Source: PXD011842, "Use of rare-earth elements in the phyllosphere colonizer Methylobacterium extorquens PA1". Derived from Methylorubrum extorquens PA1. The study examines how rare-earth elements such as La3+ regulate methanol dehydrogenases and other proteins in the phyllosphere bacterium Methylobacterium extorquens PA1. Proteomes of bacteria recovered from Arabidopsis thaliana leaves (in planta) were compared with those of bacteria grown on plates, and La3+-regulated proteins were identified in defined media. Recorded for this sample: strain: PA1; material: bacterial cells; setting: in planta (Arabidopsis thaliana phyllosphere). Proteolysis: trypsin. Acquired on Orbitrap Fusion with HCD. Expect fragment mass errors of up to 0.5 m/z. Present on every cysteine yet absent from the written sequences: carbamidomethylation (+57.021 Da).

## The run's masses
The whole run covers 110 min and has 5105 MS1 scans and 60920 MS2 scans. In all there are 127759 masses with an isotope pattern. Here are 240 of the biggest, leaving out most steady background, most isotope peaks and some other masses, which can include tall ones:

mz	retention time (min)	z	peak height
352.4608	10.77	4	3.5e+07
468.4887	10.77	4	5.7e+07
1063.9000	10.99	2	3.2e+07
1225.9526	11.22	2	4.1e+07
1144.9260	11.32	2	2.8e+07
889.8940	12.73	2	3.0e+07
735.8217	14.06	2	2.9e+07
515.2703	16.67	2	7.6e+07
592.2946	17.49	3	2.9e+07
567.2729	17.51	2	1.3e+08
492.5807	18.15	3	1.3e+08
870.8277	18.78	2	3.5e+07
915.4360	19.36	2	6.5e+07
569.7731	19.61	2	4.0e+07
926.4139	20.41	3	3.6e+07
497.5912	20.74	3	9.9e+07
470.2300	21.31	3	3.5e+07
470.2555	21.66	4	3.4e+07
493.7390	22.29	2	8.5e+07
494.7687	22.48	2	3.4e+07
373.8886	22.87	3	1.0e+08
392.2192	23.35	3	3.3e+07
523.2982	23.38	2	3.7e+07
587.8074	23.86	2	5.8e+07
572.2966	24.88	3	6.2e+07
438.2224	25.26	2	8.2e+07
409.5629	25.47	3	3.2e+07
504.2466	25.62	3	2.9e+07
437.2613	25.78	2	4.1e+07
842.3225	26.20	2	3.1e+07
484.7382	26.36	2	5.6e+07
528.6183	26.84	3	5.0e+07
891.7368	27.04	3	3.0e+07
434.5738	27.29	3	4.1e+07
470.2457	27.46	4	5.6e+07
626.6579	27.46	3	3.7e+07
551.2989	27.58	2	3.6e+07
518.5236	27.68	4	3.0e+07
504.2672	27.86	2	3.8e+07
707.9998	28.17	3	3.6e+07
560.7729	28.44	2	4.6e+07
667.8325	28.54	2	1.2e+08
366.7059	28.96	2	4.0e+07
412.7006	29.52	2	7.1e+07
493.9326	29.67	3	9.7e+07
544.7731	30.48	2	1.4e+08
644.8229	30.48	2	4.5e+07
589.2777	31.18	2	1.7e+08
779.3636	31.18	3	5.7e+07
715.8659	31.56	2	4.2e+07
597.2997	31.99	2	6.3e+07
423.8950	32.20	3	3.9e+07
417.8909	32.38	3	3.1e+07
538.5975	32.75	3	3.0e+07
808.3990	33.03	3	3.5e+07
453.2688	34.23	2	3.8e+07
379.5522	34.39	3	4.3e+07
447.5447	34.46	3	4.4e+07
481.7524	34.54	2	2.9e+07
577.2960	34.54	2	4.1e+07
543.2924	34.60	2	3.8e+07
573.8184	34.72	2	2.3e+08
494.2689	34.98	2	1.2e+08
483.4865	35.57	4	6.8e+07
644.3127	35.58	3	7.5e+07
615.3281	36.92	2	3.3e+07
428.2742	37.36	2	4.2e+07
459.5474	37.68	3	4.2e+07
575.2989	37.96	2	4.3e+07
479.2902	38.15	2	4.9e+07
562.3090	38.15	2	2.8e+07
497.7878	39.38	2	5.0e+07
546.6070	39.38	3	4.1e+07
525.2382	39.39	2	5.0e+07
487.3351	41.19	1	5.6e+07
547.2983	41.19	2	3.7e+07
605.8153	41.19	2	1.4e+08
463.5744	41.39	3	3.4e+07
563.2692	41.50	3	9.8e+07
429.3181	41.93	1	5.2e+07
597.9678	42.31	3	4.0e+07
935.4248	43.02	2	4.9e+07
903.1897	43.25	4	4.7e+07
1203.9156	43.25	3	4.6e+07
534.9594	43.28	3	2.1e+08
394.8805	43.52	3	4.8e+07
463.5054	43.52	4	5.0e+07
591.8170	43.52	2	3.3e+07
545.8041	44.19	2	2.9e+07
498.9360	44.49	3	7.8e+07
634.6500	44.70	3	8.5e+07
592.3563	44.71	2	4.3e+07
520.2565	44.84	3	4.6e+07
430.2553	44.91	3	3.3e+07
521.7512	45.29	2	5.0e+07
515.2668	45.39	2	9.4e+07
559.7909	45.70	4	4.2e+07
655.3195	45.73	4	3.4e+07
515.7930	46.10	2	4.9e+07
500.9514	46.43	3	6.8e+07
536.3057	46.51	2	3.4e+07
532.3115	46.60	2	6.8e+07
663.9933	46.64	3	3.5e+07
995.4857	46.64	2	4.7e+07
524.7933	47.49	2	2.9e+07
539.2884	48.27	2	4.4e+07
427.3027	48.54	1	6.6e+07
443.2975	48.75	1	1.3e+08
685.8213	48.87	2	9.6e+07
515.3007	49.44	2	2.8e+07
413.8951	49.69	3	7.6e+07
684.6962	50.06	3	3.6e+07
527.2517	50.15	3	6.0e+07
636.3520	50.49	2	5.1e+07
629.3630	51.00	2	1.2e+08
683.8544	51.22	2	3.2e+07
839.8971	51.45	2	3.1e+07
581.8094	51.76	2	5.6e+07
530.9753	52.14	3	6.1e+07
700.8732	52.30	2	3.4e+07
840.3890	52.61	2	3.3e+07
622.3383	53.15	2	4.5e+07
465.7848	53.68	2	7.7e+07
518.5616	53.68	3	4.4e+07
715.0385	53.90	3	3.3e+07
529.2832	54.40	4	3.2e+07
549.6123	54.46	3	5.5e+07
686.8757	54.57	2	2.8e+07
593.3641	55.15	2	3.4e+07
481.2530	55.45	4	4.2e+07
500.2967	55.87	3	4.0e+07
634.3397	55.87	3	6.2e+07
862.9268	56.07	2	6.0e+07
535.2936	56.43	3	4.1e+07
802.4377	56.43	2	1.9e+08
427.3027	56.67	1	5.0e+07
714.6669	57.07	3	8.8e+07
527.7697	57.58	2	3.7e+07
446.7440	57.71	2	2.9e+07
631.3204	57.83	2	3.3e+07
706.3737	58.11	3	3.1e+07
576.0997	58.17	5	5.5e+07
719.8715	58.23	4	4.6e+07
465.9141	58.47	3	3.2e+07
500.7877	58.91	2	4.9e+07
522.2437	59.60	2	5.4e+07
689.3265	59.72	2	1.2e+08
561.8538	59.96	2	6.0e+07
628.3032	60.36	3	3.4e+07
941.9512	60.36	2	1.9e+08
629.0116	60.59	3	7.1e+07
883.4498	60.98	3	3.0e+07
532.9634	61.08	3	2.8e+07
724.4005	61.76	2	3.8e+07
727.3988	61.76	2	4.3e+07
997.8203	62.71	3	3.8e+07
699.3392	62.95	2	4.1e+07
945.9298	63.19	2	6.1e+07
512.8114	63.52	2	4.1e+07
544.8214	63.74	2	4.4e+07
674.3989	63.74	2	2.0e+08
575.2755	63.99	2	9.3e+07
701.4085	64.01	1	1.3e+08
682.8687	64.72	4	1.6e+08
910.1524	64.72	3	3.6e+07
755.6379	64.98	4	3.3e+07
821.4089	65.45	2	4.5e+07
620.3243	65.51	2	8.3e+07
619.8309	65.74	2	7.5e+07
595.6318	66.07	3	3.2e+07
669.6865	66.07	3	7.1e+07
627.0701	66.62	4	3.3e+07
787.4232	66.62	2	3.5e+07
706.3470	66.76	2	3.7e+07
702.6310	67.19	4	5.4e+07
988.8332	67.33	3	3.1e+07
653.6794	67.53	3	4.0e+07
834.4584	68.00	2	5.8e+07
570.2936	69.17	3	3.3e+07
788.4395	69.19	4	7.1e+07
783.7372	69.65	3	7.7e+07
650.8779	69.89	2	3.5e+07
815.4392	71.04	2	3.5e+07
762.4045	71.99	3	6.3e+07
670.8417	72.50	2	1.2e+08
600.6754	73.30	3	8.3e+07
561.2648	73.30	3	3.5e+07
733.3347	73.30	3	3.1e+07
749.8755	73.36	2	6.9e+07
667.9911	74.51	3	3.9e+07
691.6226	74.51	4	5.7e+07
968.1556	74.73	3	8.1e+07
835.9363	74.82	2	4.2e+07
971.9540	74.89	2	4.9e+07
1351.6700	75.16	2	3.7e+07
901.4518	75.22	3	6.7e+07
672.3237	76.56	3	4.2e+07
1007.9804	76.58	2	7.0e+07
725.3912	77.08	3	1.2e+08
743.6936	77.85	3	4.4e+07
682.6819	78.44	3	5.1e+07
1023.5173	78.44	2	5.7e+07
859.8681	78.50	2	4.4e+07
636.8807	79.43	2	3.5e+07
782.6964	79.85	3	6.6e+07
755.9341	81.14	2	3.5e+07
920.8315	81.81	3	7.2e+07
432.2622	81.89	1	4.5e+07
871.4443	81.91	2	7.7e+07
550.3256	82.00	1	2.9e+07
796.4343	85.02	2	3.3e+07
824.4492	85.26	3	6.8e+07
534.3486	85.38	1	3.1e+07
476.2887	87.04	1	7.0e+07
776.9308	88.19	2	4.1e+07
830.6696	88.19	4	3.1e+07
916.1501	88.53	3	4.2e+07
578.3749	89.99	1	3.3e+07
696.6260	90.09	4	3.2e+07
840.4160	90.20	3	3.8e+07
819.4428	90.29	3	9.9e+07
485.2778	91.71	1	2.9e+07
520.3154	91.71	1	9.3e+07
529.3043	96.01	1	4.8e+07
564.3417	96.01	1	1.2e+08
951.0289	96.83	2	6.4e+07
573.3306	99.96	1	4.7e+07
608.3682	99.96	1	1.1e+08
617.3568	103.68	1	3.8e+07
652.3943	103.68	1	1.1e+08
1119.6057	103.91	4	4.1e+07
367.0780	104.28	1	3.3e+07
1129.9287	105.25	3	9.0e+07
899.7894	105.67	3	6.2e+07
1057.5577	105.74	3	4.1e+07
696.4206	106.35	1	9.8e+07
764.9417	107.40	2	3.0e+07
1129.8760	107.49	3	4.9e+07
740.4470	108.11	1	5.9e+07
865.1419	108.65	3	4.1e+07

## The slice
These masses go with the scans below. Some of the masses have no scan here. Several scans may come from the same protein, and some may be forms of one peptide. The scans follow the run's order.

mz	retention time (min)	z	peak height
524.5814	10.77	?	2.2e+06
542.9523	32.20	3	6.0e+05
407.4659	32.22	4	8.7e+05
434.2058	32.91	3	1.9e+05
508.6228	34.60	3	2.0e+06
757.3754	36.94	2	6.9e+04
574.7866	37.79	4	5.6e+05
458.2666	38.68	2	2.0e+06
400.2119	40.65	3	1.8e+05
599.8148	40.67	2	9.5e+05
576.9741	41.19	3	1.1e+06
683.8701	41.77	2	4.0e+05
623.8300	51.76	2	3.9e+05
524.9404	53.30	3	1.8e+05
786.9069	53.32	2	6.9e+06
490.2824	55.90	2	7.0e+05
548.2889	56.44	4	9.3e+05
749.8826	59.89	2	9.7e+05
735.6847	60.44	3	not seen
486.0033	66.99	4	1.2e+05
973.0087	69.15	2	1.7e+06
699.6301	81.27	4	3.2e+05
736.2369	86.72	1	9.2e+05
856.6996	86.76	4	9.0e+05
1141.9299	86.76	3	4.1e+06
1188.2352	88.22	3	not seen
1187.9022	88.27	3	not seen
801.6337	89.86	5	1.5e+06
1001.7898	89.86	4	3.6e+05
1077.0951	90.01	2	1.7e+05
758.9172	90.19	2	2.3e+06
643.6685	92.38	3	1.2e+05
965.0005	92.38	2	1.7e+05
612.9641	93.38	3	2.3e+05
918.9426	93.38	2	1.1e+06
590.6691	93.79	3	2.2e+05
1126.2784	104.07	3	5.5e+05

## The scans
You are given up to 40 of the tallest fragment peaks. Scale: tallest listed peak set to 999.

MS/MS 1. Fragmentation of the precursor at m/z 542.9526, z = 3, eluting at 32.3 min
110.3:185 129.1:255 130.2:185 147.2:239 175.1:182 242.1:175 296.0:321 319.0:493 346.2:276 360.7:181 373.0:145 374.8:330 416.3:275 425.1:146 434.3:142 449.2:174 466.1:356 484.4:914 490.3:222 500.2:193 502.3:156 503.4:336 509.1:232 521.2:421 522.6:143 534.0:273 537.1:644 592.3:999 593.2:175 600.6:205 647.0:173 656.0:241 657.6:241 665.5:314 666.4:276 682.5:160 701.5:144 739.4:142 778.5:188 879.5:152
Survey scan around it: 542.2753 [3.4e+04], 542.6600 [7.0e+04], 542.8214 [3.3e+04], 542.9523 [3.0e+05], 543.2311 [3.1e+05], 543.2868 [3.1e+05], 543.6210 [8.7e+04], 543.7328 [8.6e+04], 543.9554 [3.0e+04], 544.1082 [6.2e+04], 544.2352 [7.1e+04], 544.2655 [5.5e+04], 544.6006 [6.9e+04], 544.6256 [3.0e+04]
Matched peaks: y1 +K at 147.2, y5 at 502.3, y6 +Y at 665.5, y7 +L at 778.5, y8 +T at 879.5, y9²⁺ +H at 509.1, b3 +TGH at 296.0, b7²⁺ at 374.8, b8²⁺ +T at 425.1, b12²⁺ at 656.0, y1-H2O at 129.1, y5-H2O at 484.4, y12-H2O²⁺ at 657.6, b8-H2O²⁺ at 416.3, b12-H2O²⁺ at 647.0, b13-H2O²⁺ at 682.5, parent-H2O³⁺ at 537.1, Imm-H at 110.3
Sequence: TGHAMLHTLYGQAVK (prob. 99%)

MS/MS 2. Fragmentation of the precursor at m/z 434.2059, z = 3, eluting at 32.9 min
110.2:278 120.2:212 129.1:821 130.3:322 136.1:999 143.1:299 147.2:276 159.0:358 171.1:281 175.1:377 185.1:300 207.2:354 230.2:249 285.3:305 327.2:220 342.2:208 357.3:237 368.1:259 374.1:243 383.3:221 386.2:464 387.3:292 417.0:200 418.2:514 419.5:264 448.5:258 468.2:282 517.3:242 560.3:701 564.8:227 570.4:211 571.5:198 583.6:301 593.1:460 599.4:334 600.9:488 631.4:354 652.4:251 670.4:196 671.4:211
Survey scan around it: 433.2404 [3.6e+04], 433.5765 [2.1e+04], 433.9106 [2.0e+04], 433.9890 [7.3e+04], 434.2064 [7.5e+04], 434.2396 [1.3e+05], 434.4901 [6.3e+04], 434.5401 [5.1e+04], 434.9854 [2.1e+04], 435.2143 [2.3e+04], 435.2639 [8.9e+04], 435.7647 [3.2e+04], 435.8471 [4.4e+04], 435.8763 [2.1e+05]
Matched peaks: y1 +R at 175.1, y3 +QA at 374.1, y4 +W at 560.3, y5 +A at 631.4, b4 at 468.2, b5 +M at 599.4, b6 +A at 670.4, y3-NH3 at 357.3, Imm-H at 110.2, Imm-W at 159.0
Sequence: HQAMMAAWQAR (prob. 99%)

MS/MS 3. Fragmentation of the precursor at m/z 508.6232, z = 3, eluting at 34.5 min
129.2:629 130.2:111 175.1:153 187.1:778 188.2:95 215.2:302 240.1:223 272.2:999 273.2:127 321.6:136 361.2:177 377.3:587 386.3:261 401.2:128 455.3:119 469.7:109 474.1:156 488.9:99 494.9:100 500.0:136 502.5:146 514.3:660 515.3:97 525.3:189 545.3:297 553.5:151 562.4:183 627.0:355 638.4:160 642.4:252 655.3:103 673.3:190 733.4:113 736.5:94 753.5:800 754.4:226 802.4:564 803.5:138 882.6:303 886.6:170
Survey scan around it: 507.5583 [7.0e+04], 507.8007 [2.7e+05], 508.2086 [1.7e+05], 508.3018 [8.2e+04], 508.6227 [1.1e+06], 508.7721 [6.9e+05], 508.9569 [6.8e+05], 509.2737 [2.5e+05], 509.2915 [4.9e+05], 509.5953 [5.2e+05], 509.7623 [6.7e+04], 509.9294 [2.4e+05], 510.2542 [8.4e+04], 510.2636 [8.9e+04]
Matched peaks: y1 +R at 175.1, y2 +P at 272.2, y3 +E at 401.2, y4 +L at 514.3, y5 +K at 642.4, y6²⁺ +E at 386.3, y7 +D at 886.6, b5 at 525.3, b6 +L at 638.4, b7 +D at 753.5, b7²⁺ at 377.3, b8 +E at 882.6, b10²⁺ +KL at 562.4, b11²⁺ +E at 627.0, b10-H2O²⁺ at 553.5, a1 at 129.2, y4 13C at 515.3, b7 13C at 754.4
Sequence: RPLSALDEKLEPR (prob. 99%)

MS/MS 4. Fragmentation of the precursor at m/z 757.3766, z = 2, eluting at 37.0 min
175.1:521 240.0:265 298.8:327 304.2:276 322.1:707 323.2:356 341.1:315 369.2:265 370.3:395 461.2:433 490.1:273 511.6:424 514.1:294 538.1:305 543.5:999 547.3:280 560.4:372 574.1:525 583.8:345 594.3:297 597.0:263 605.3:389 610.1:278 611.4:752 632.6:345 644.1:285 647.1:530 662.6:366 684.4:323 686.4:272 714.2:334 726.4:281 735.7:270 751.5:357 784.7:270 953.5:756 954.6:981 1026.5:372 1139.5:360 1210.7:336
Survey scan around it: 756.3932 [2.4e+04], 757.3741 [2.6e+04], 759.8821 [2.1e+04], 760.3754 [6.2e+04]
Matched peaks: y1 +R at 175.1, y5 at 611.4, y9 at 1026.5, y9²⁺ at 514.1, y10 +I at 1139.5, y11 +A at 1210.7, b3 +GVM(ox) at 304.2, y5-NH3 at 594.3, y11-H2O²⁺ at 597.0
Sequence: GVM(ox)AIDQATGEIHR (prob. 90%)

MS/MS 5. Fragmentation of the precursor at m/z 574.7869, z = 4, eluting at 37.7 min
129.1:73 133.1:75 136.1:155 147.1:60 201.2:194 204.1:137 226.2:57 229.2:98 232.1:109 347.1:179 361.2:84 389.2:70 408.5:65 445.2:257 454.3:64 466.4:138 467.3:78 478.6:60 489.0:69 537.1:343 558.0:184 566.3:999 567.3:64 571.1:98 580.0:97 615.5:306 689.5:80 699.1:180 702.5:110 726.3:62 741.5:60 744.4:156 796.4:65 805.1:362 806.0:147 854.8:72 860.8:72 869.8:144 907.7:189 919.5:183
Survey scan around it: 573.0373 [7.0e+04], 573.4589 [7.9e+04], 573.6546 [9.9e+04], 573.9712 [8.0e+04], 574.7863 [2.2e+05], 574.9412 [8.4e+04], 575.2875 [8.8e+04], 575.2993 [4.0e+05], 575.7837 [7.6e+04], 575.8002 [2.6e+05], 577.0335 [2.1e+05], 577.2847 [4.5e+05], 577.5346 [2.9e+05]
Matched peaks: y1 +K at 147.1, y7 at 702.5, y8²⁺ +L at 408.5, y13²⁺ at 699.1, y13³⁺ at 466.4, y15²⁺ +PD at 805.1, y15³⁺ at 537.1, y16²⁺ +E at 869.8, y16³⁺ at 580.0, y17²⁺ +V at 919.5, b2 +CA at 232.1, b3 +D at 347.1, b13²⁺ at 741.5, y1-H2O at 129.1, a1 at 133.1, a2 at 204.1
Sequence: CADIVEPDARQPELPKGSADK (prob. 90%)

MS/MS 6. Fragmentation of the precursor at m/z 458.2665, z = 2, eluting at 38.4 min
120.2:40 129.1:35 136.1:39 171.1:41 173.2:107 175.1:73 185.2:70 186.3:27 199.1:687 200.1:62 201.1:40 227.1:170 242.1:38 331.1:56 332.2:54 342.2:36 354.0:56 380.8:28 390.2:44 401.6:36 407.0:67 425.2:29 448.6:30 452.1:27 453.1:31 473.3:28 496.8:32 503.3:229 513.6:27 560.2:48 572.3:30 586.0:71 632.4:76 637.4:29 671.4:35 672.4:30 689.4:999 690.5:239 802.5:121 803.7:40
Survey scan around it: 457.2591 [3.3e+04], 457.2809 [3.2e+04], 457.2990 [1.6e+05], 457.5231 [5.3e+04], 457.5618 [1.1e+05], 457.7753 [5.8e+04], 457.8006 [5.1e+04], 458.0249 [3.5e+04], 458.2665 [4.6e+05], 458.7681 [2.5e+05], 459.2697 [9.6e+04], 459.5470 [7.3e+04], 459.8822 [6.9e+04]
Matched peaks: y1 +R at 175.1, y3 +NT at 390.2, y4 +L at 503.3, y5 +E at 632.4, y6 +G at 689.4, y7 +L at 802.5, b2 +LL at 227.1, y6-H2O at 671.4, a2 at 199.1, y6 13C at 690.5
Sequence: LLGELNTR (prob. 99%)

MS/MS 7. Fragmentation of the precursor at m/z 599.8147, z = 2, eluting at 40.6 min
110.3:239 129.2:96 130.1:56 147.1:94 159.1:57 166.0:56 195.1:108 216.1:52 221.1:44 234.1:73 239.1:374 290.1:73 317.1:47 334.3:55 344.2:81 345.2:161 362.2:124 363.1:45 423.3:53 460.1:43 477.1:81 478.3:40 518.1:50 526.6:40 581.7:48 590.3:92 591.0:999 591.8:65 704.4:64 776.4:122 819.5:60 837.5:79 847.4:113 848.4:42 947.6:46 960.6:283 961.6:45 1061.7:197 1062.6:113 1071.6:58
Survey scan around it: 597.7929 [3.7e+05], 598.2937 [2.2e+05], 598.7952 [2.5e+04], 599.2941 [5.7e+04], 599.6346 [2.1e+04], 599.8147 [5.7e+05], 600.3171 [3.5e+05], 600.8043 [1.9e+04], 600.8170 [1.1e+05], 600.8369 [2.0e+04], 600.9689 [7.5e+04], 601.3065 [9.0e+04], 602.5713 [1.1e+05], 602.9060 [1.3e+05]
Matched peaks: y1 +K at 147.1, y2 +S at 234.1, y3 +Q at 362.2, y4 +D at 477.1, y5 +L at 590.3, y6 +W at 776.4, y7 +A at 847.4, y8 +L at 960.6, y9 +T at 1061.7, b2 +HT at 239.1, b4 +LA at 423.3, b7 +WLD at 837.5, y1-H2O at 129.2, y2-H2O at 216.1, y3-H2O at 344.2, y3-NH3 at 345.2, y4-NH3 at 460.1, b2-H2O at 221.1, b3-H2O at 334.3, b6-H2O at 704.4, b7-H2O at 819.5, b8-H2O at 947.6, parent-H2O²⁺ at 591.0, Imm-W at 159.1, y7 13C at 848.4, y8 13C at 961.6, y9 13C at 1062.6
Sequence: HTLAWLDQSK (prob. 99%)

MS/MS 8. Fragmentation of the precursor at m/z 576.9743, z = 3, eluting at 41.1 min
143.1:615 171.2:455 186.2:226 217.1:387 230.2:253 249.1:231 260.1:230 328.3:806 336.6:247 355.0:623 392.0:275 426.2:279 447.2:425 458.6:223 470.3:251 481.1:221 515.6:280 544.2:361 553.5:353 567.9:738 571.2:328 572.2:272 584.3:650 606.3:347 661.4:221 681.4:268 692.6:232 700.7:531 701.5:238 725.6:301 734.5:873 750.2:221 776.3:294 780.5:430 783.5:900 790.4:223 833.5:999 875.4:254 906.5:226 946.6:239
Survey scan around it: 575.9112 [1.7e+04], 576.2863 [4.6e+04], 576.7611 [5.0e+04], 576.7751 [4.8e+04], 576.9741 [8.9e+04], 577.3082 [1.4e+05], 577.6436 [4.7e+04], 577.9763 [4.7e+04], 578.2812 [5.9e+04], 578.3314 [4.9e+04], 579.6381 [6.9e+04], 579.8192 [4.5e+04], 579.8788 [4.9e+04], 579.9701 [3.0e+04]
Matched peaks: y5 at 606.3, y6 +Q at 734.5, y7 +V at 833.5, y8 +I at 946.6, b4 at 470.3, b5 +N at 584.3, b6²⁺ +A at 328.3, b7 +Q at 783.5, b10-H2O²⁺ at 553.5, parent-H2O³⁺ at 571.2
Sequence: REALNAQIVQMQEAK (prob. 99%)

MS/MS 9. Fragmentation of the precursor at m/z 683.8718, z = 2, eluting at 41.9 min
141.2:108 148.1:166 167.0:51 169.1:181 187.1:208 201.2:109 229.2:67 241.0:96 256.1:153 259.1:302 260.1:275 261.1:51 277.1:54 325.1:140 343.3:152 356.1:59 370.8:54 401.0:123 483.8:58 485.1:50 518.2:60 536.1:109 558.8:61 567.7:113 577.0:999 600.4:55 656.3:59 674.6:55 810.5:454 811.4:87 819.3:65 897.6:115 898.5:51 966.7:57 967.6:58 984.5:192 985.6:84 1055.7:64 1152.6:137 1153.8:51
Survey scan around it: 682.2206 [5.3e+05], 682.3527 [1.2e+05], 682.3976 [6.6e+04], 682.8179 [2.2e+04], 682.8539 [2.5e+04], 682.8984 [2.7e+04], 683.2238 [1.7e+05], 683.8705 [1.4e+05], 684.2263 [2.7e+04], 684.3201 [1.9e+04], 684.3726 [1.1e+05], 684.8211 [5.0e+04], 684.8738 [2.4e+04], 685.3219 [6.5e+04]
Matched peaks: y5 at 600.4, y7 +PL at 810.5, y8 +S at 897.6, y9 +S at 984.5, y10 +A at 1055.7, y11 +P at 1152.6, y11²⁺ at 577.0, b10 at 966.7, y9-NH3 at 967.6, a2 at 187.1, y7 13C at 811.4, y8 13C at 898.5, y9 13C at 985.6, y11 13C at 1153.8
Sequence: TLPASSPLAQPER (prob. 98%)

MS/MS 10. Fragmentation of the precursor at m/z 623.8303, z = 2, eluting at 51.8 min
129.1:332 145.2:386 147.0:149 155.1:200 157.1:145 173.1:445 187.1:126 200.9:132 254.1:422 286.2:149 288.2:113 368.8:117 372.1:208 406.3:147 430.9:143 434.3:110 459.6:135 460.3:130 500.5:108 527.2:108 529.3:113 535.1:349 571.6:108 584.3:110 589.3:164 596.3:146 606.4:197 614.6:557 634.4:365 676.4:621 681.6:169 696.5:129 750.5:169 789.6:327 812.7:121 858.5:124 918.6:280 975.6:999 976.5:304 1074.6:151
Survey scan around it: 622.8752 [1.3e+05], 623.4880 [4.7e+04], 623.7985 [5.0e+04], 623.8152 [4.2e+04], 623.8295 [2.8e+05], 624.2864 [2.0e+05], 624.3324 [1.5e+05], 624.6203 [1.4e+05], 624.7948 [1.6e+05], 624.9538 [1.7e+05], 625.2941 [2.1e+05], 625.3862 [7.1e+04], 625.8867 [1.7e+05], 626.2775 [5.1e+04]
Matched peaks: y1 +K at 147.0, y4 +ALE at 460.3, y5 +E at 589.3, y6 +S at 676.4, y7 +I at 789.6, y8 +E at 918.6, y9 +G at 975.6, y10 +V at 1074.6, b2 +AT at 173.1, b9 at 858.5, y1-H2O at 129.1, b2-H2O at 155.1, b3-H2O at 254.1, a2 at 145.2, parent-H2O²⁺ at 614.6, y9 13C at 976.5
Sequence: ATVGEISEALEK (prob. 99%)

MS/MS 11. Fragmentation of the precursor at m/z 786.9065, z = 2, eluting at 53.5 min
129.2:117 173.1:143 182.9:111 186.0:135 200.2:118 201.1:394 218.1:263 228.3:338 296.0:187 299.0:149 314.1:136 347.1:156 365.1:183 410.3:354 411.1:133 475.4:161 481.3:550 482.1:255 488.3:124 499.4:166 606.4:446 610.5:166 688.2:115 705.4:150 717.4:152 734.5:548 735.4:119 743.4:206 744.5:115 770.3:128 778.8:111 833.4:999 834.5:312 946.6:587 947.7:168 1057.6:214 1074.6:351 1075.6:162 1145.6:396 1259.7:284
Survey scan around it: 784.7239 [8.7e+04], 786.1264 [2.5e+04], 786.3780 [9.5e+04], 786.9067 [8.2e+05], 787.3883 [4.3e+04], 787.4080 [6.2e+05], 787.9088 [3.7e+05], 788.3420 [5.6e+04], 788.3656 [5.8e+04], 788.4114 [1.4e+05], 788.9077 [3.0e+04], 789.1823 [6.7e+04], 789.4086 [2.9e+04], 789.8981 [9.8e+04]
Compared with scan 8, the neutral mass is about 156.10 Da lighter. The peaks in common include that scan's y5, y6, y7 and y8. Moved by the same mass: that scan's b4 to 314.1 (b3 here).
Matched peaks: y2 +AK at 218.1, y3 +E at 347.1, y4 +Q at 475.4, y5 +M at 606.4, y6 +Q at 734.5, y7 +V at 833.4, y8 +I at 946.6, y9 +Q at 1074.6, y10 +A at 1145.6, y11 +N at 1259.7, b2 +EA at 201.1, b3 +L at 314.1, b5 +NA at 499.4, y1-H2O at 129.2, y2-H2O at 200.2, y6-NH3 at 717.4, y9-NH3 at 1057.6, b2-H2O at 182.9, b4-H2O at 410.3, b5-H2O at 481.3, b6-NH3 at 610.5, a2 at 173.1, parent-NH3²⁺ at 778.8, y6 13C at 735.4, y7 13C at 834.5, y8 13C at 947.7, y9 13C at 1075.6
Sequence: EALNAQIVQMQEAK (prob. 99%)

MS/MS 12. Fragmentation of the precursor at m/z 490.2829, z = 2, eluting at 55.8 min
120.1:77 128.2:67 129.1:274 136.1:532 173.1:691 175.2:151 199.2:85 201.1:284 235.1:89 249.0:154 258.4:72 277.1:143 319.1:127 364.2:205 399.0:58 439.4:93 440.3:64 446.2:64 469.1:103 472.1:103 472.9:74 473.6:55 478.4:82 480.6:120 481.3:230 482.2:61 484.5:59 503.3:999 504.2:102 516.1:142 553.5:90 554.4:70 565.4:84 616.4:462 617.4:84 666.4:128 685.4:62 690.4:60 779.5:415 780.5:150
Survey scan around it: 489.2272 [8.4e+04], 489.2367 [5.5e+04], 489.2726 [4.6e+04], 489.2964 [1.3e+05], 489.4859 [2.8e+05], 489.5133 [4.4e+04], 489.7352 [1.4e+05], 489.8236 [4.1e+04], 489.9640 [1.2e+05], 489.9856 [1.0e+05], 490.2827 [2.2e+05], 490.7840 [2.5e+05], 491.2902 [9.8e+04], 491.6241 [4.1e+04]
Matched peaks: y1 +R at 175.2, y4 +LTG at 446.2, y5 +G at 503.3, y6 +L at 616.4, y7 +Y at 779.5, b2 +SL at 201.1, b3 +Y at 364.2, a2 at 173.1, parent-H2O²⁺ at 481.3, Imm-Y at 136.1, y5 13C at 504.2, y6 13C at 617.4, y7 13C at 780.5
Sequence: SLYLGLTGR (prob. 99%)

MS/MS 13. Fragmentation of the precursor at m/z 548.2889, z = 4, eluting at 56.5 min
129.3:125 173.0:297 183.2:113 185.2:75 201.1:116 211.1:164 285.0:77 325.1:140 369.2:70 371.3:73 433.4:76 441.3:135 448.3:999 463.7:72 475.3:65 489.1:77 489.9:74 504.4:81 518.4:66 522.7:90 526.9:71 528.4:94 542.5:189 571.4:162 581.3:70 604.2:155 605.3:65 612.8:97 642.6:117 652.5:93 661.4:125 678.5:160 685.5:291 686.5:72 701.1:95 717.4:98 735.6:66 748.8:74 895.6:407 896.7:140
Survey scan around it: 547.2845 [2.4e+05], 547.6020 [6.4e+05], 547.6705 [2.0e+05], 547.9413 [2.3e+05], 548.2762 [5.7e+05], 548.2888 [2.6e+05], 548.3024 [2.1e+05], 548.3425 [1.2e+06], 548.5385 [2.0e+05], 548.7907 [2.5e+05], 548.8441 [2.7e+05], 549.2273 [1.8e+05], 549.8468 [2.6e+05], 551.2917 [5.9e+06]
Matched peaks: y3 +HGR at 369.2, y5 +LV at 581.3, y6 +P at 678.5, y7 +G at 735.6, y11²⁺ at 612.8, y7-H2O at 717.4, y12-H2O²⁺ at 652.5, a5 or y12³⁺ at 441.3, y12²⁺ or y6-NH3 at 661.4
Sequence: ALKVGDGLDPETQMGPLVHGR (prob. 90%)

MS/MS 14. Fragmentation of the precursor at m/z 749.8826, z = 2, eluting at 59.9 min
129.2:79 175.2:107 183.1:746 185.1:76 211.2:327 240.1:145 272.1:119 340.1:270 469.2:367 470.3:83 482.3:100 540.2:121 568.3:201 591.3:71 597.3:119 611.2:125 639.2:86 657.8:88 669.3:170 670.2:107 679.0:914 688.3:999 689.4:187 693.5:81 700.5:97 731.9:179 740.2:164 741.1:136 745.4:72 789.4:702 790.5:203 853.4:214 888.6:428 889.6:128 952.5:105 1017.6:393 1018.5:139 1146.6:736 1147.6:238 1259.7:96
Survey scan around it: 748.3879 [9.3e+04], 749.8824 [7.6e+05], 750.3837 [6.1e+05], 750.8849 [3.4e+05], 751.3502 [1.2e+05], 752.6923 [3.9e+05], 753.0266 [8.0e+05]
Matched peaks: y1 +R at 175.2, y5 at 591.3, y6 +P at 688.3, y7 +T at 789.4, y8 +V at 888.6, y9 +E at 1017.6, y10 +E at 1146.6, y11 +I at 1259.7, y12²⁺ +P at 679.0, b3 +AAP at 240.1, b5 +IE at 482.3, b6 +E at 611.2, y2-H2O at 272.1, y6 13C at 689.4, y7 13C at 790.5, y8 13C at 889.6, y9 13C at 1018.5, y10 13C at 1147.6
Sequence: AAPIEEVTPGMIDR (prob. 99%)

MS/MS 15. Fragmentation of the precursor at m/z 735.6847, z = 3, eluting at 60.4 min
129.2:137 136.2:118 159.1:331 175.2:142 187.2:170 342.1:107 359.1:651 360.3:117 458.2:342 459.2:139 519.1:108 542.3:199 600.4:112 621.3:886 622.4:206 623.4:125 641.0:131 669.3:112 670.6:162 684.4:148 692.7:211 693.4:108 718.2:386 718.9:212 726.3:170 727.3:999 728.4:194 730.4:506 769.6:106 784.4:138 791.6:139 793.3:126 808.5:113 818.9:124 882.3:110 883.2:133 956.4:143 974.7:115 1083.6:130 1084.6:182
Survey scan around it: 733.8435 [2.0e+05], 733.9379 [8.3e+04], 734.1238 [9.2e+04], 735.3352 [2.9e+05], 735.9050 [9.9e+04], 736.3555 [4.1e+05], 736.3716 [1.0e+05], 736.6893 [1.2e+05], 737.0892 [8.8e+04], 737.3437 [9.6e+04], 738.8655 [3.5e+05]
Matched peaks: y1 +R at 175.2, y3 +PS at 359.1, y4 +V at 458.2, y5 +Y at 621.3, y12²⁺ at 718.9, b8 at 882.3, b14²⁺ at 793.3, y3-NH3 at 342.1, a2 at 187.2, Imm-Y at 136.2, Imm-W at 159.1, y3 13C at 360.3, y4 13C at 459.2, y5 13C at 622.4
Sequence: LTCGTHVLSEADNWYVPSR (prob. 90%)

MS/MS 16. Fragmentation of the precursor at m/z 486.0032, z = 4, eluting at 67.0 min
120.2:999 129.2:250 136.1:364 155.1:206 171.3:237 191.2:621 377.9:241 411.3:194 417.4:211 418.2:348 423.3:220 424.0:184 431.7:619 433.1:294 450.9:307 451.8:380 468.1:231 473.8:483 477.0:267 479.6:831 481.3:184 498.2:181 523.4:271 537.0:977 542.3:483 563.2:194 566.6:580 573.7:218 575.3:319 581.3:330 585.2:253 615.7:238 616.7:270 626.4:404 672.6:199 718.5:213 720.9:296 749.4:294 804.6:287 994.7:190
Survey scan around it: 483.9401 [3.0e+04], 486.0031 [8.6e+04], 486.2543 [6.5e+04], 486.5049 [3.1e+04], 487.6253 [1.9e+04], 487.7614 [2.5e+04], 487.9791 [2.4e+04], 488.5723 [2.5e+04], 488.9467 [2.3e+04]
Matched peaks: y3 +GWR at 418.2, y4 +Y at 581.3, y5 +H at 718.5, y7 +YI at 994.7, y8²⁺ +H at 566.6, y8³⁺ at 377.9, y9²⁺ +V at 615.7, y9³⁺ at 411.3, y10²⁺ +L at 672.6, y11²⁺ +P at 720.9, y12²⁺ +G at 749.4, y14³⁺ +PQ at 575.3, y4-H2O at 563.2, a2 at 191.2, Imm-F at 120.2, Imm-Y at 136.1
Sequence: AFPQGPLVHYIHYGWR (prob. 99%)

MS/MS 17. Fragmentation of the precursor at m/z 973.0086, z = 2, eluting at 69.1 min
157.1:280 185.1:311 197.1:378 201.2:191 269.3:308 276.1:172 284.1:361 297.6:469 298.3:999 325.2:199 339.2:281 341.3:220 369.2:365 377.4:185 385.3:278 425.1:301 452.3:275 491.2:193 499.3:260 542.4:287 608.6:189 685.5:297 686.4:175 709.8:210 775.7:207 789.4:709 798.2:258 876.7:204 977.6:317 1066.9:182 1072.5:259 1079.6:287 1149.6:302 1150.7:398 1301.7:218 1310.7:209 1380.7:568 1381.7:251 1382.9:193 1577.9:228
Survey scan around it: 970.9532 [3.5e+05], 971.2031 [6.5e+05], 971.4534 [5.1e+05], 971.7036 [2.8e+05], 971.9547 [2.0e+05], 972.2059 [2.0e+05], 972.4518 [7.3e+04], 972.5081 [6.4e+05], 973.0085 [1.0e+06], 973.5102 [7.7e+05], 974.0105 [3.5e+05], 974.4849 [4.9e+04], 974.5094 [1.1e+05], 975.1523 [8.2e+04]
Matched peaks: y9 at 977.6, y11 +AT at 1149.6, y13 +AC at 1380.7, y15²⁺ +PV at 789.4, b2 +AL at 185.1, b3 +L at 298.3, b4 +A at 369.2, a4 at 341.3, a7 at 608.6, a2 or y1-H2O at 157.1, y13 13C at 1381.7
Sequence: ALLAPVACATTTTALDAER (prob. 90%)

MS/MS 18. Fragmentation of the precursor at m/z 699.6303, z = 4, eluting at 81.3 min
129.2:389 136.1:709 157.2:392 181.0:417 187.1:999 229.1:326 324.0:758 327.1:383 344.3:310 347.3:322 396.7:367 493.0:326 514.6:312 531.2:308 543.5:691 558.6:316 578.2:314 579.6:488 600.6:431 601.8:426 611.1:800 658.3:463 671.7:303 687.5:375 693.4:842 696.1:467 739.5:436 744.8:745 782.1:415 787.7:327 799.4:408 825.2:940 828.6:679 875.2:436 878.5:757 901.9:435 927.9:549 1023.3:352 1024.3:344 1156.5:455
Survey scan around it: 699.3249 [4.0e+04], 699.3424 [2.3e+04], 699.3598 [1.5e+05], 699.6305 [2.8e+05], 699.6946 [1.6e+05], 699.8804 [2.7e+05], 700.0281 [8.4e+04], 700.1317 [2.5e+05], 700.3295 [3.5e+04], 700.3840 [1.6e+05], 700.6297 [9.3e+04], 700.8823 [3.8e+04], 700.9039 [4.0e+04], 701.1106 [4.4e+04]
Matched peaks: y2 +PA at 187.1, y7 at 693.4, y18²⁺ at 901.9, b2 +YC at 324.0, b6 at 782.1, b21²⁺ at 1156.5, Imm-Y at 136.1
Sequence: YCIQCGLVKPTALVEIASVAHIGKPA (prob. 90%)

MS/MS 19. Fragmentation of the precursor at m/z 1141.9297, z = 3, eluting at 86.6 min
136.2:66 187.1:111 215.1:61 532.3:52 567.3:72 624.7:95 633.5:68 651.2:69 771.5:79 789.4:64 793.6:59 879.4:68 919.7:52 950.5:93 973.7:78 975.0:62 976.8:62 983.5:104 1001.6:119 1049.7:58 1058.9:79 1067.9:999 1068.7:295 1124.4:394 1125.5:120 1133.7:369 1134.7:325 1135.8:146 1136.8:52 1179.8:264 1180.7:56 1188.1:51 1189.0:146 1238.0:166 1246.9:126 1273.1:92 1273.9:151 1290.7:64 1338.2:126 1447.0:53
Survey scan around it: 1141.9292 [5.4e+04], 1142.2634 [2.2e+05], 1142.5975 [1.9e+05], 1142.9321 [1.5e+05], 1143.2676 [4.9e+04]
Matched peaks: y7 at 771.5, y11 at 1133.7, y11²⁺ at 567.3, y12 +L at 1246.9, y14 +TV at 1447.0, y15²⁺ +M at 789.4, y21²⁺ at 1067.9, y22²⁺ +L at 1124.4, y23²⁺ +Q at 1188.1, y24²⁺ +V at 1238.0, y25²⁺ +A at 1273.1, y26²⁺ +E at 1338.2, b2 +TL at 215.1, b6 at 651.2, b8 +VE at 879.4, b9 +A at 950.5, b10 +V at 1049.7, b12 +QL at 1290.7, b6-H2O at 633.5, a2 at 187.1, Imm-Y at 136.2, y11 13C at 1134.7
Sequence: TLYSGEVEAVQLPGSEGEMTVLPGHAPVLTTLK (prob. 90%)

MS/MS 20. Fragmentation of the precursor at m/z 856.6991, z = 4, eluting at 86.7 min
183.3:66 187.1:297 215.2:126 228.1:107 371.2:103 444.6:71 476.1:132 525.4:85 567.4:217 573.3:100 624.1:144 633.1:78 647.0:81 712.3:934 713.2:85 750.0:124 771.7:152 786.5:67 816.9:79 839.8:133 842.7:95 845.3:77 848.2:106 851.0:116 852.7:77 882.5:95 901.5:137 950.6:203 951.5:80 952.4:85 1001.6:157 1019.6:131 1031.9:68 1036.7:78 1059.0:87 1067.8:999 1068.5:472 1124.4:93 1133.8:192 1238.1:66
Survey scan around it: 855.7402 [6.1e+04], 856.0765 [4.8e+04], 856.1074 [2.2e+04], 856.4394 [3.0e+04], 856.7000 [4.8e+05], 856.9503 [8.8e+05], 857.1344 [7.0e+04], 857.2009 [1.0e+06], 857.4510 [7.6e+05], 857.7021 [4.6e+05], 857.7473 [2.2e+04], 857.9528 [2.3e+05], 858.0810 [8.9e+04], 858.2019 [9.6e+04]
Same neutral mass as scan 19, at another charge and at about the same time. The peaks in common include scan 19's b2, b9, y7, y11, y11²⁺, y21²⁺, y22²⁺ and y24²⁺.
Matched peaks: y7 at 771.7, y8 +A at 842.7, y10 +GH at 1036.7, y11 +P at 1133.8, y11²⁺ at 567.4, y12²⁺ +L at 624.1, y17²⁺ at 882.5, y21²⁺ at 1067.8, y21³⁺ at 712.3, y22²⁺ +L at 1124.4, y22³⁺ at 750.0, y24²⁺ +VQ at 1238.1, b2 +TL at 215.2, b9 at 950.6, b9²⁺ at 476.1, b10²⁺ +V at 525.4, y4-H2O at 444.6, y16-H2O²⁺ at 845.3, a2 at 187.1, b9 13C at 951.5
Sequence: TLYSGEVEAVQLPGSEGEMTVLPGHAPVLTTLK (prob. 90%)

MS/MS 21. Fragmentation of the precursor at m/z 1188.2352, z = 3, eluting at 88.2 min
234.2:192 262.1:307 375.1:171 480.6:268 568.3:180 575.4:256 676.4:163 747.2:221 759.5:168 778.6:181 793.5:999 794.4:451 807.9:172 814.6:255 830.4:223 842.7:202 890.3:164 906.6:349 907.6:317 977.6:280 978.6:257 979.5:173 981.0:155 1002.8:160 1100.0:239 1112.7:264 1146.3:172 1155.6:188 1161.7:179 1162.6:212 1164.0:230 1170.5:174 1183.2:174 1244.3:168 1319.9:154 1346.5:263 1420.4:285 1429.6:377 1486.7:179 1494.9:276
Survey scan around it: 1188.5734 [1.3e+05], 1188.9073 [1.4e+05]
Matched peaks: y7 at 793.5, y8 +L at 906.6, y9 +A at 977.6, y11 +AL at 1161.7, y28²⁺ at 1429.6, y29²⁺ +M at 1494.9, b2 +TC at 262.1, b3 +I at 375.1, b5 +EA at 575.4, y28-H2O²⁺ at 1420.4, b7-H2O at 759.5, b8-H2O at 830.4, a2 at 234.2, y7 13C at 794.4
Sequence: TCIEAMAATQGGTQSLHTN(deam)ALDEALALPTDFSAR (prob. 35%); alternatively TCIEAMAATQGGTQSLHTNALDEALALPTDFSAR as its M+1 isotope (prob. 25%); alternatively TCIEAMAATQ(deam)GGTQSLHTNALDEALALPTDFSAR (prob. 10%); alternatively TCIEAMAATQGGTQ(deam)SLHTNALDEALALPTDFSAR (prob. 10%)

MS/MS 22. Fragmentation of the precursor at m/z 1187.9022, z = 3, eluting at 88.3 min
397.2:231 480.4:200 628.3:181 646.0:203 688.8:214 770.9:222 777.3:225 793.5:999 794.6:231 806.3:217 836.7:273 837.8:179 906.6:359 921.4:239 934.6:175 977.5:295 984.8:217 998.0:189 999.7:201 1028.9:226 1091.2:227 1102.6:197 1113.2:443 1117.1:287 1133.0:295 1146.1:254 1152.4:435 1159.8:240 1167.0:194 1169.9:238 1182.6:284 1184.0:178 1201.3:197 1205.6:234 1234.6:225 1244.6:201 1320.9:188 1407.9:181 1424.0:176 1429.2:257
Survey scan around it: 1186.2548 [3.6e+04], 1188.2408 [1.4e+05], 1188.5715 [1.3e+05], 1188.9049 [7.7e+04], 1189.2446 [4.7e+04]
Matched peaks: y4 at 480.4, y7 +PTD at 793.5, y7²⁺ at 397.2, y8 +L at 906.6, y9 +A at 977.5, y12²⁺ +EAL at 646.0, y28²⁺ at 1429.2, b7 at 777.3, b23²⁺ at 1201.3, y7 13C at 794.6
Sequence: TCIEAMAATQGGTQSLHTNALDEALALPTDFSAR (prob. 60%)

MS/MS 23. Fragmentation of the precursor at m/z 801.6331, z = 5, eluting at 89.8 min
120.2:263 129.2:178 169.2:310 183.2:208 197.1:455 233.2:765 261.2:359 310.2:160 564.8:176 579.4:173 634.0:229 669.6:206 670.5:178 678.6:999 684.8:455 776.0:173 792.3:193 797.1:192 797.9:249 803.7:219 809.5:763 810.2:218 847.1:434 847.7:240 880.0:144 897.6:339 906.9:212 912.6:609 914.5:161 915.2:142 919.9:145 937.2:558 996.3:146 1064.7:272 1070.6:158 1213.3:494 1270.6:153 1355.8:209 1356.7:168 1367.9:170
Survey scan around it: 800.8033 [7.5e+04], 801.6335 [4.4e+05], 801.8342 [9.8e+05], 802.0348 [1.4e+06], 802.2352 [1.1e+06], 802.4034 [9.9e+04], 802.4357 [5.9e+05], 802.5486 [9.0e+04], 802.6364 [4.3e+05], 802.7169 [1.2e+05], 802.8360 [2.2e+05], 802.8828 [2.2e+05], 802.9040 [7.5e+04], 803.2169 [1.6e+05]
Matched peaks: y12 at 1355.8, y12²⁺ at 678.6, y15²⁺ +GGI at 792.3, y18²⁺ +YNM at 996.3, y19²⁺ +H at 1064.7, y22²⁺ +PTV at 1213.3, y22³⁺ at 809.5, y23³⁺ +L at 847.1, y24³⁺ +V at 880.0, y25³⁺ +P at 912.6, b2 +IF at 261.2, b12 at 1270.6, b13²⁺ +P at 684.8, y1-H2O at 129.2, a2 at 233.2, b11²⁺ or y10²⁺ at 579.4, y17²⁺ or b9-NH3 at 914.5, y25²⁺ or b13 at 1367.9, Imm-F at 120.2, y12 13C at 1356.7
Sequence: IFAGVDVTKEPIPVLPTVHYNMGGIPTNFHGEVLTLK (prob. 90%)

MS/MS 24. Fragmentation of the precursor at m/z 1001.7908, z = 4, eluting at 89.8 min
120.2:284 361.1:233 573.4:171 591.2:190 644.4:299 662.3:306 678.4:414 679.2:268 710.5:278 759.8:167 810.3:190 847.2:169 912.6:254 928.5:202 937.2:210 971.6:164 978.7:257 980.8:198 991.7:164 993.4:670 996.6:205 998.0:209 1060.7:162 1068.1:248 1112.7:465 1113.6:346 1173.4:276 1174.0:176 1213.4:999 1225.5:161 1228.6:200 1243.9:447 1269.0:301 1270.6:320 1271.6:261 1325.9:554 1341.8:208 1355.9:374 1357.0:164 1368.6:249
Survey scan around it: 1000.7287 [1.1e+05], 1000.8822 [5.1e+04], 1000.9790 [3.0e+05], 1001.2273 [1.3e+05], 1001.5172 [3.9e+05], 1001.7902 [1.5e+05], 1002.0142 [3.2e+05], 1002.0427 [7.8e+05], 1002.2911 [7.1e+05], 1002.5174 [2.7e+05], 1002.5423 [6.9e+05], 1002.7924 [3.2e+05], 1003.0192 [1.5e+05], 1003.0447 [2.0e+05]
The same neutral mass as scan 23, in a different charge state and at about the same time. Recurring here: scan 23's b12, y12, y12²⁺ and y22²⁺.
Matched peaks: y3 +TLK at 361.1, y5 +VL at 573.4, y12 at 1355.9, y12²⁺ at 678.4, y22²⁺ at 1213.4, y29³⁺ at 1068.1, b10 at 1060.7, b12 +PI at 1270.6, b24²⁺ at 1269.0, Imm-F at 120.2, b12 13C at 1271.6, y12 13C at 1357.0
Sequence: IFAGVDVTKEPIPVLPTVHYNMGGIPTNFHGEVLTLK (prob. 90%)

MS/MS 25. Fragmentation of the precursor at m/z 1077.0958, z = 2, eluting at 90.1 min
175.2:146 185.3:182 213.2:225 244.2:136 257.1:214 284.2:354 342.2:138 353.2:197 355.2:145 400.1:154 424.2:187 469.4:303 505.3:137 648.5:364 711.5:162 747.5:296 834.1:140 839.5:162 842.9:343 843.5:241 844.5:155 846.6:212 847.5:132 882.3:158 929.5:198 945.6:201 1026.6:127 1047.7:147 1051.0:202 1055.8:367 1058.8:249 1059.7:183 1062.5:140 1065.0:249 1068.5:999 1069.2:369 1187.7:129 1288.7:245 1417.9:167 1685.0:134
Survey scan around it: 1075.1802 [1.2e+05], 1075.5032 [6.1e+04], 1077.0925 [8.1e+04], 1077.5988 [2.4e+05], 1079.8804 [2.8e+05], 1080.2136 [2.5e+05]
Matched peaks: y1 +R at 175.2, y6 at 648.5, y7 +V at 747.5, y8 +V at 846.6, y9 +V at 945.6, y10 +I at 1058.8, y11 +E at 1187.7, y12 +T at 1288.7, y13 +E at 1417.9, y16 +PGL at 1685.0, y16²⁺ at 842.9, b2 +IV at 213.2, b3 +A at 284.2, b4 +A at 355.2, b5 +N at 469.4, y16-H2O²⁺ at 834.1, a2 at 185.3, parent-H2O²⁺ at 1068.5, y8 13C at 847.5, y10 13C at 1059.7
Sequence: IVAANPGLETEIVVVSTVADR (prob. 99%)

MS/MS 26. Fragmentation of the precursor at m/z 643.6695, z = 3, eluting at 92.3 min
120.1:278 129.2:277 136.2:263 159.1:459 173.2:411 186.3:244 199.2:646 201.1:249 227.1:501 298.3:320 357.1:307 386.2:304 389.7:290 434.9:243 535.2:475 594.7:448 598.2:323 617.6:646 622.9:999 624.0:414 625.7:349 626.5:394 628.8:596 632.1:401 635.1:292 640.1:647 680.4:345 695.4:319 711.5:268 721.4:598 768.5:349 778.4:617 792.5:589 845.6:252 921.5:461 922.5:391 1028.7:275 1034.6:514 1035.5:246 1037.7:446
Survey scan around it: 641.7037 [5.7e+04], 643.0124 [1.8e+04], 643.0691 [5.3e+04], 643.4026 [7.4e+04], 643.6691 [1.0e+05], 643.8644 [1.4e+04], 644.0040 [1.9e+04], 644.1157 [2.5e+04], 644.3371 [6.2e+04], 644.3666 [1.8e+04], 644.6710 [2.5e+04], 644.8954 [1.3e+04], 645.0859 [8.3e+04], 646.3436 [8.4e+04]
Matched peaks: y4 at 535.2, y5 +W at 721.4, y6 +A at 792.5, y7 +E at 921.5, y8 +L at 1034.6, b2 +LL at 227.1, b3 +A at 298.3, b9-H2O²⁺ at 389.7, a2 at 199.2, Imm-W at 159.1, y8 13C at 1035.5
Sequence: LLAAPSATAVLEAWCAER (prob. 90%)

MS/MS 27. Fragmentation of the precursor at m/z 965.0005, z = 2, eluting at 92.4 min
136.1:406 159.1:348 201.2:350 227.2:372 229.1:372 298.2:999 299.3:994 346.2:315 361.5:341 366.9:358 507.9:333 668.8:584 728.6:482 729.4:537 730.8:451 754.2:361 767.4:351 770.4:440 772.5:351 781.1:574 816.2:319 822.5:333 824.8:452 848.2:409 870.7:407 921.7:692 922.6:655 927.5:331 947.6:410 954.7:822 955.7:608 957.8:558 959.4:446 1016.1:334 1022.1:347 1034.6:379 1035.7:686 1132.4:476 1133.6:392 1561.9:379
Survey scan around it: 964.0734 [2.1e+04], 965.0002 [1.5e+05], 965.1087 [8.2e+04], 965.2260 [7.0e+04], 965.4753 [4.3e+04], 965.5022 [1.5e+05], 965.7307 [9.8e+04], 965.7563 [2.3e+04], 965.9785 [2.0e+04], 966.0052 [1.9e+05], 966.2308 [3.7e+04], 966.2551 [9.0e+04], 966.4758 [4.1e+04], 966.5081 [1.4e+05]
Same neutral mass as scan 26, at another charge and at about the same time. The peaks in common include that scan's b2, b3, y7 and y8.
Matched peaks: y7 at 921.7, y8 +L at 1034.6, y9 +V at 1133.6, y14²⁺ at 781.1, b2 +LL at 227.2, b3 +A at 298.2, Imm-W at 159.1
Sequence: LLAAPSATAVLEAWCAER (prob. 90%)

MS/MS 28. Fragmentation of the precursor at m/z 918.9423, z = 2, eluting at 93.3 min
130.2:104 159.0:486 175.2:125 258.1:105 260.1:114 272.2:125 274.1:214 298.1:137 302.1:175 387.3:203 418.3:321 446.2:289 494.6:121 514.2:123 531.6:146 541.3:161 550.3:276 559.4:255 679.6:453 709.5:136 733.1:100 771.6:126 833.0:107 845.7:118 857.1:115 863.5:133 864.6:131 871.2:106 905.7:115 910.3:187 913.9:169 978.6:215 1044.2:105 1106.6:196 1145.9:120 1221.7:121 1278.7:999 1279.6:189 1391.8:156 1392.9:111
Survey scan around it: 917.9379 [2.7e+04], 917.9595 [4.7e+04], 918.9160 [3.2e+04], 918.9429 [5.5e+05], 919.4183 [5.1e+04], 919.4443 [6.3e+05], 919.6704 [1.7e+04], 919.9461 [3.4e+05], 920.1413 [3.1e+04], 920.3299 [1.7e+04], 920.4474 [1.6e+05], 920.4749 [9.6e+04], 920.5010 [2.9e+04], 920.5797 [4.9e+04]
Matched peaks: y1 +R at 175.2, y2 +V at 274.1, y3 +L at 387.3, y4 +Y at 550.3, y5 +E at 679.6, y7 +AI at 863.5, y8 +D at 978.6, y9 +Q at 1106.6, y10 +D at 1221.7, y11 +G at 1278.7, y12 +L at 1391.8, b3 +GSD at 260.1, b4 +W at 446.2, b5 +L at 559.4, b5-H2O at 541.3, a4 at 418.3, parent-H2O²⁺ at 910.3, Imm-W at 159.0, y11 13C at 1279.6, y12 13C at 1392.9
Sequence: GSDWLGDQDAIEYLVR (prob. 99%)

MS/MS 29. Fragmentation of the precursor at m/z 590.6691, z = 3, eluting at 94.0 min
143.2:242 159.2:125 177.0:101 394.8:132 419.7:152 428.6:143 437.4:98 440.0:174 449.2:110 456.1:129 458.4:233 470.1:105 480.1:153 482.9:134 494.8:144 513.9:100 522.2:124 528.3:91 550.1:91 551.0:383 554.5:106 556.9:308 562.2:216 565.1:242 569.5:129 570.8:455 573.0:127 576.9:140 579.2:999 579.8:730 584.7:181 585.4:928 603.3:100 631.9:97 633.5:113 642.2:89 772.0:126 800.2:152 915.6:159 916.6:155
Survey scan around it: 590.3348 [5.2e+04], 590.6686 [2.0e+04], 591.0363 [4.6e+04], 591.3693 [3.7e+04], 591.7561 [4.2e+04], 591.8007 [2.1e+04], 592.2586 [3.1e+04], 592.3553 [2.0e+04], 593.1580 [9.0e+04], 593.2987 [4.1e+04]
Matched peaks: -
Sequence: unassigned

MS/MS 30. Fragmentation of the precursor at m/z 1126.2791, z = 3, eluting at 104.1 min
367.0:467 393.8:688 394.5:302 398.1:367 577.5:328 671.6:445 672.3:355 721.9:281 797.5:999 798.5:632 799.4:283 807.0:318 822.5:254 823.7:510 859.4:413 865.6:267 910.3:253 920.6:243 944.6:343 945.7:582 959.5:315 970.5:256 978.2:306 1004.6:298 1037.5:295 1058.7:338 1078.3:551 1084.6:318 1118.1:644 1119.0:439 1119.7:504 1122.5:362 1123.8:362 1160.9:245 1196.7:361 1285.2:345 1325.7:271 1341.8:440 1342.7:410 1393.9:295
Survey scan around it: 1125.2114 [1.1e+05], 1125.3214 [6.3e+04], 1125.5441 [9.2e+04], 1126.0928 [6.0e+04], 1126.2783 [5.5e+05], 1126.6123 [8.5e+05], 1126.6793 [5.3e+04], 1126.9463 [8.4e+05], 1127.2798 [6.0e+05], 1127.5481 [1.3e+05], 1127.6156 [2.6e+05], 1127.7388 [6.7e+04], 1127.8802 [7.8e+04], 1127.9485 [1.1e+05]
Matched peaks: y7 at 797.5, y8 +F at 944.6, y9 +N at 1058.7, y11 +PW at 1341.8, y11²⁺ at 671.6, y12²⁺ +T at 721.9, b11 at 1196.7, b16²⁺ at 823.7, b17²⁺ +A at 859.4, y7 13C at 798.5, y11 13C at 1342.7
Sequence: AEGVLQIVTREPVGPVAAFTPWNFPINQAVR (prob. 90%)

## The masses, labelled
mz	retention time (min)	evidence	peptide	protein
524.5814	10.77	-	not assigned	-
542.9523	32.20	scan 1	TGHAMLHTLYGQAVK	Succinate dehydrogenase flavoprotein subunit (A0AAX3WE90)
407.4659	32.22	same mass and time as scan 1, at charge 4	TGHAMLHTLYGQAVK	Succinate dehydrogenase flavoprotein subunit (A0AAX3WE90)
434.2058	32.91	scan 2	HQAMMAAWQAR	GntR family transcriptional regulator (A0AAX3WPL5)
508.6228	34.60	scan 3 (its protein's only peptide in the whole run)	RPLSALDEKLEPR	Cytochrome ubiquinol oxidase subunit I (A0A1S1P2X3) (rests on one peptide)
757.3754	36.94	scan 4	GVM(ox)AIDQATGEIHR	Succinate dehydrogenase flavoprotein subunit (A0AAX3WE90)
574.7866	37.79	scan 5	CADIVEPDARQPELPKGSADK	Succinate dehydrogenase flavoprotein subunit (A0AAX3WE90)
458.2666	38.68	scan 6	LLGELNTR	Methylmalonyl-CoA mutase (Q84FZ1)
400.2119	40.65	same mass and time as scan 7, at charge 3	HTLAWLDQSK	Succinate dehydrogenase flavoprotein subunit (A0AAX3WE90)
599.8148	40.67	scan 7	HTLAWLDQSK	Succinate dehydrogenase flavoprotein subunit (A0AAX3WE90)
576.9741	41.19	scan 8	REALNAQIVQMQEAK	atpC
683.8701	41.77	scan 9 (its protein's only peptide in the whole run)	TLPASSPLAQPER	Uncharacterized protein (A0A1S1P5H4) (rests on one peptide)
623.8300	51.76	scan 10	ATVGEISEALEK	Methylmalonyl-CoA mutase (Q84FZ1)
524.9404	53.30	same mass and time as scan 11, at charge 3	EALNAQIVQMQEAK	atpC
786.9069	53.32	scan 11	EALNAQIVQMQEAK	atpC
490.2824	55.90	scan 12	SLYLGLTGR	GntR family transcriptional regulator (A0AAX3WPL5)
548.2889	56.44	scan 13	ALKVGDGLDPETQMGPLVHGR	NAD-dependent succinate-semialdehyde dehydrogenase (A0AAX3WCX7)
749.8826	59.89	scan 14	AAPIEEVTPGMIDR	atpC
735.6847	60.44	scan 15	LTCGTHVLSEADNWYVPSR	Uncharacterized protein (A0AAX3WMS1)
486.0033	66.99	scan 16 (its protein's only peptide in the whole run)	AFPQGPLVHYIHYGWR	Uncharacterized protein (A0AAX3WN56) (rests on one peptide)
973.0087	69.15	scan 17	ALLAPVACATTTTALDAER	hemC
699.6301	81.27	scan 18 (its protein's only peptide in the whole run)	YCIQCGLVKPTALVEIASVAHIGKPA	rutC (rests on one peptide)
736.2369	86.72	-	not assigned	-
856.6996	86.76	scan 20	TLYSGEVEAVQLPGSEGEMTVLPGHAPVLTTLK	atpC
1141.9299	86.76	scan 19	TLYSGEVEAVQLPGSEGEMTVLPGHAPVLTTLK	atpC
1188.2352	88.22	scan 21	TCIEAMAATQGGTQSLHTN(deam)ALDEALALPTDFSAR (only a guess)	Methylmalonyl-CoA mutase (Q84FZ1), if the peptide is right
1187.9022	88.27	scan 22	TCIEAMAATQGGTQSLHTNALDEALALPTDFSAR (uncertain)	Methylmalonyl-CoA mutase (Q84FZ1), if the peptide is right
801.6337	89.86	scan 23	IFAGVDVTKEPIPVLPTVHYNMGGIPTNFHGEVLTLK	Succinate dehydrogenase flavoprotein subunit (A0AAX3WE90)
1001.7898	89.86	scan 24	IFAGVDVTKEPIPVLPTVHYNMGGIPTNFHGEVLTLK	Succinate dehydrogenase flavoprotein subunit (A0AAX3WE90)
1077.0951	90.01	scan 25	IVAANPGLETEIVVVSTVADR	hemC
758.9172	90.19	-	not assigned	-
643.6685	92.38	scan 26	LLAAPSATAVLEAWCAER	Uncharacterized protein (A0AAX3WMS1)
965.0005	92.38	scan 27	LLAAPSATAVLEAWCAER	Uncharacterized protein (A0AAX3WMS1)
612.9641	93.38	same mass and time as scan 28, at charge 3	GSDWLGDQDAIEYLVR	Succinate dehydrogenase flavoprotein subunit (A0AAX3WE90)
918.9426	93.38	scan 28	GSDWLGDQDAIEYLVR	Succinate dehydrogenase flavoprotein subunit (A0AAX3WE90)
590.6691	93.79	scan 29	not assigned	-
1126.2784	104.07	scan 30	AEGVLQIVTREPVGPVAAFTPWNFPINQAVR	NAD-dependent succinate-semialdehyde dehydrogenase (A0AAX3WCX7)

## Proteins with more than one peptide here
- Scans 1, 4, 5, 7, 23, 24 and 28: 6 peptides of Succinate dehydrogenase flavoprotein subunit (KEC54_20315, A0AAX3WE90, Methylorubrum extorquens). These scans cover residues 87-102, 153-167, 191-204, 347-383, 430-450 and 567-576 of its 605 residues.
- Scans 2 and 12: 2 peptides of GntR family transcriptional regulator (KEC54_26610, A0AAX3WPL5, Methylorubrum extorquens). These scans cover residues 119-129 and 156-164 of its 230 residues.
- Scans 6 and 10: 2 peptides of Methylmalonyl-CoA mutase (Q84FZ1, Methylorubrum extorquens). These scans cover residues 528-539 and 704-711 of its 721 residues. Scans 21 and 22 may belong here too.
- Scans 8, 11, 14, 19 and 20: 4 peptides of ATP synthase epsilon chain (atpC, A0A1S1P610, Methylorubrum extorquens). These scans cover residues 14-46, 83-96 and 114-128 of its 133 residues.
- Scans 13 and 30: 2 peptides of NAD-dependent succinate-semialdehyde dehydrogenase (KEC54_23575, A0AAX3WCX7, Methylorubrum extorquens). These scans cover residues 129-159 and 309-329 of its 477 residues.
- Scans 15, 26 and 27: 2 peptides of Uncharacterized protein (KEC54_13445, A0AAX3WMS1, Methylorubrum extorquens). These scans cover residues 60-77 and 120-138 of its 219 residues.
- Scans 17 and 25: 2 peptides of Porphobilinogen deaminase (hemC, A0AAX3WET6, Methylorubrum extorquens). These scans cover residues 28-48 and 216-234 of its 309 residues.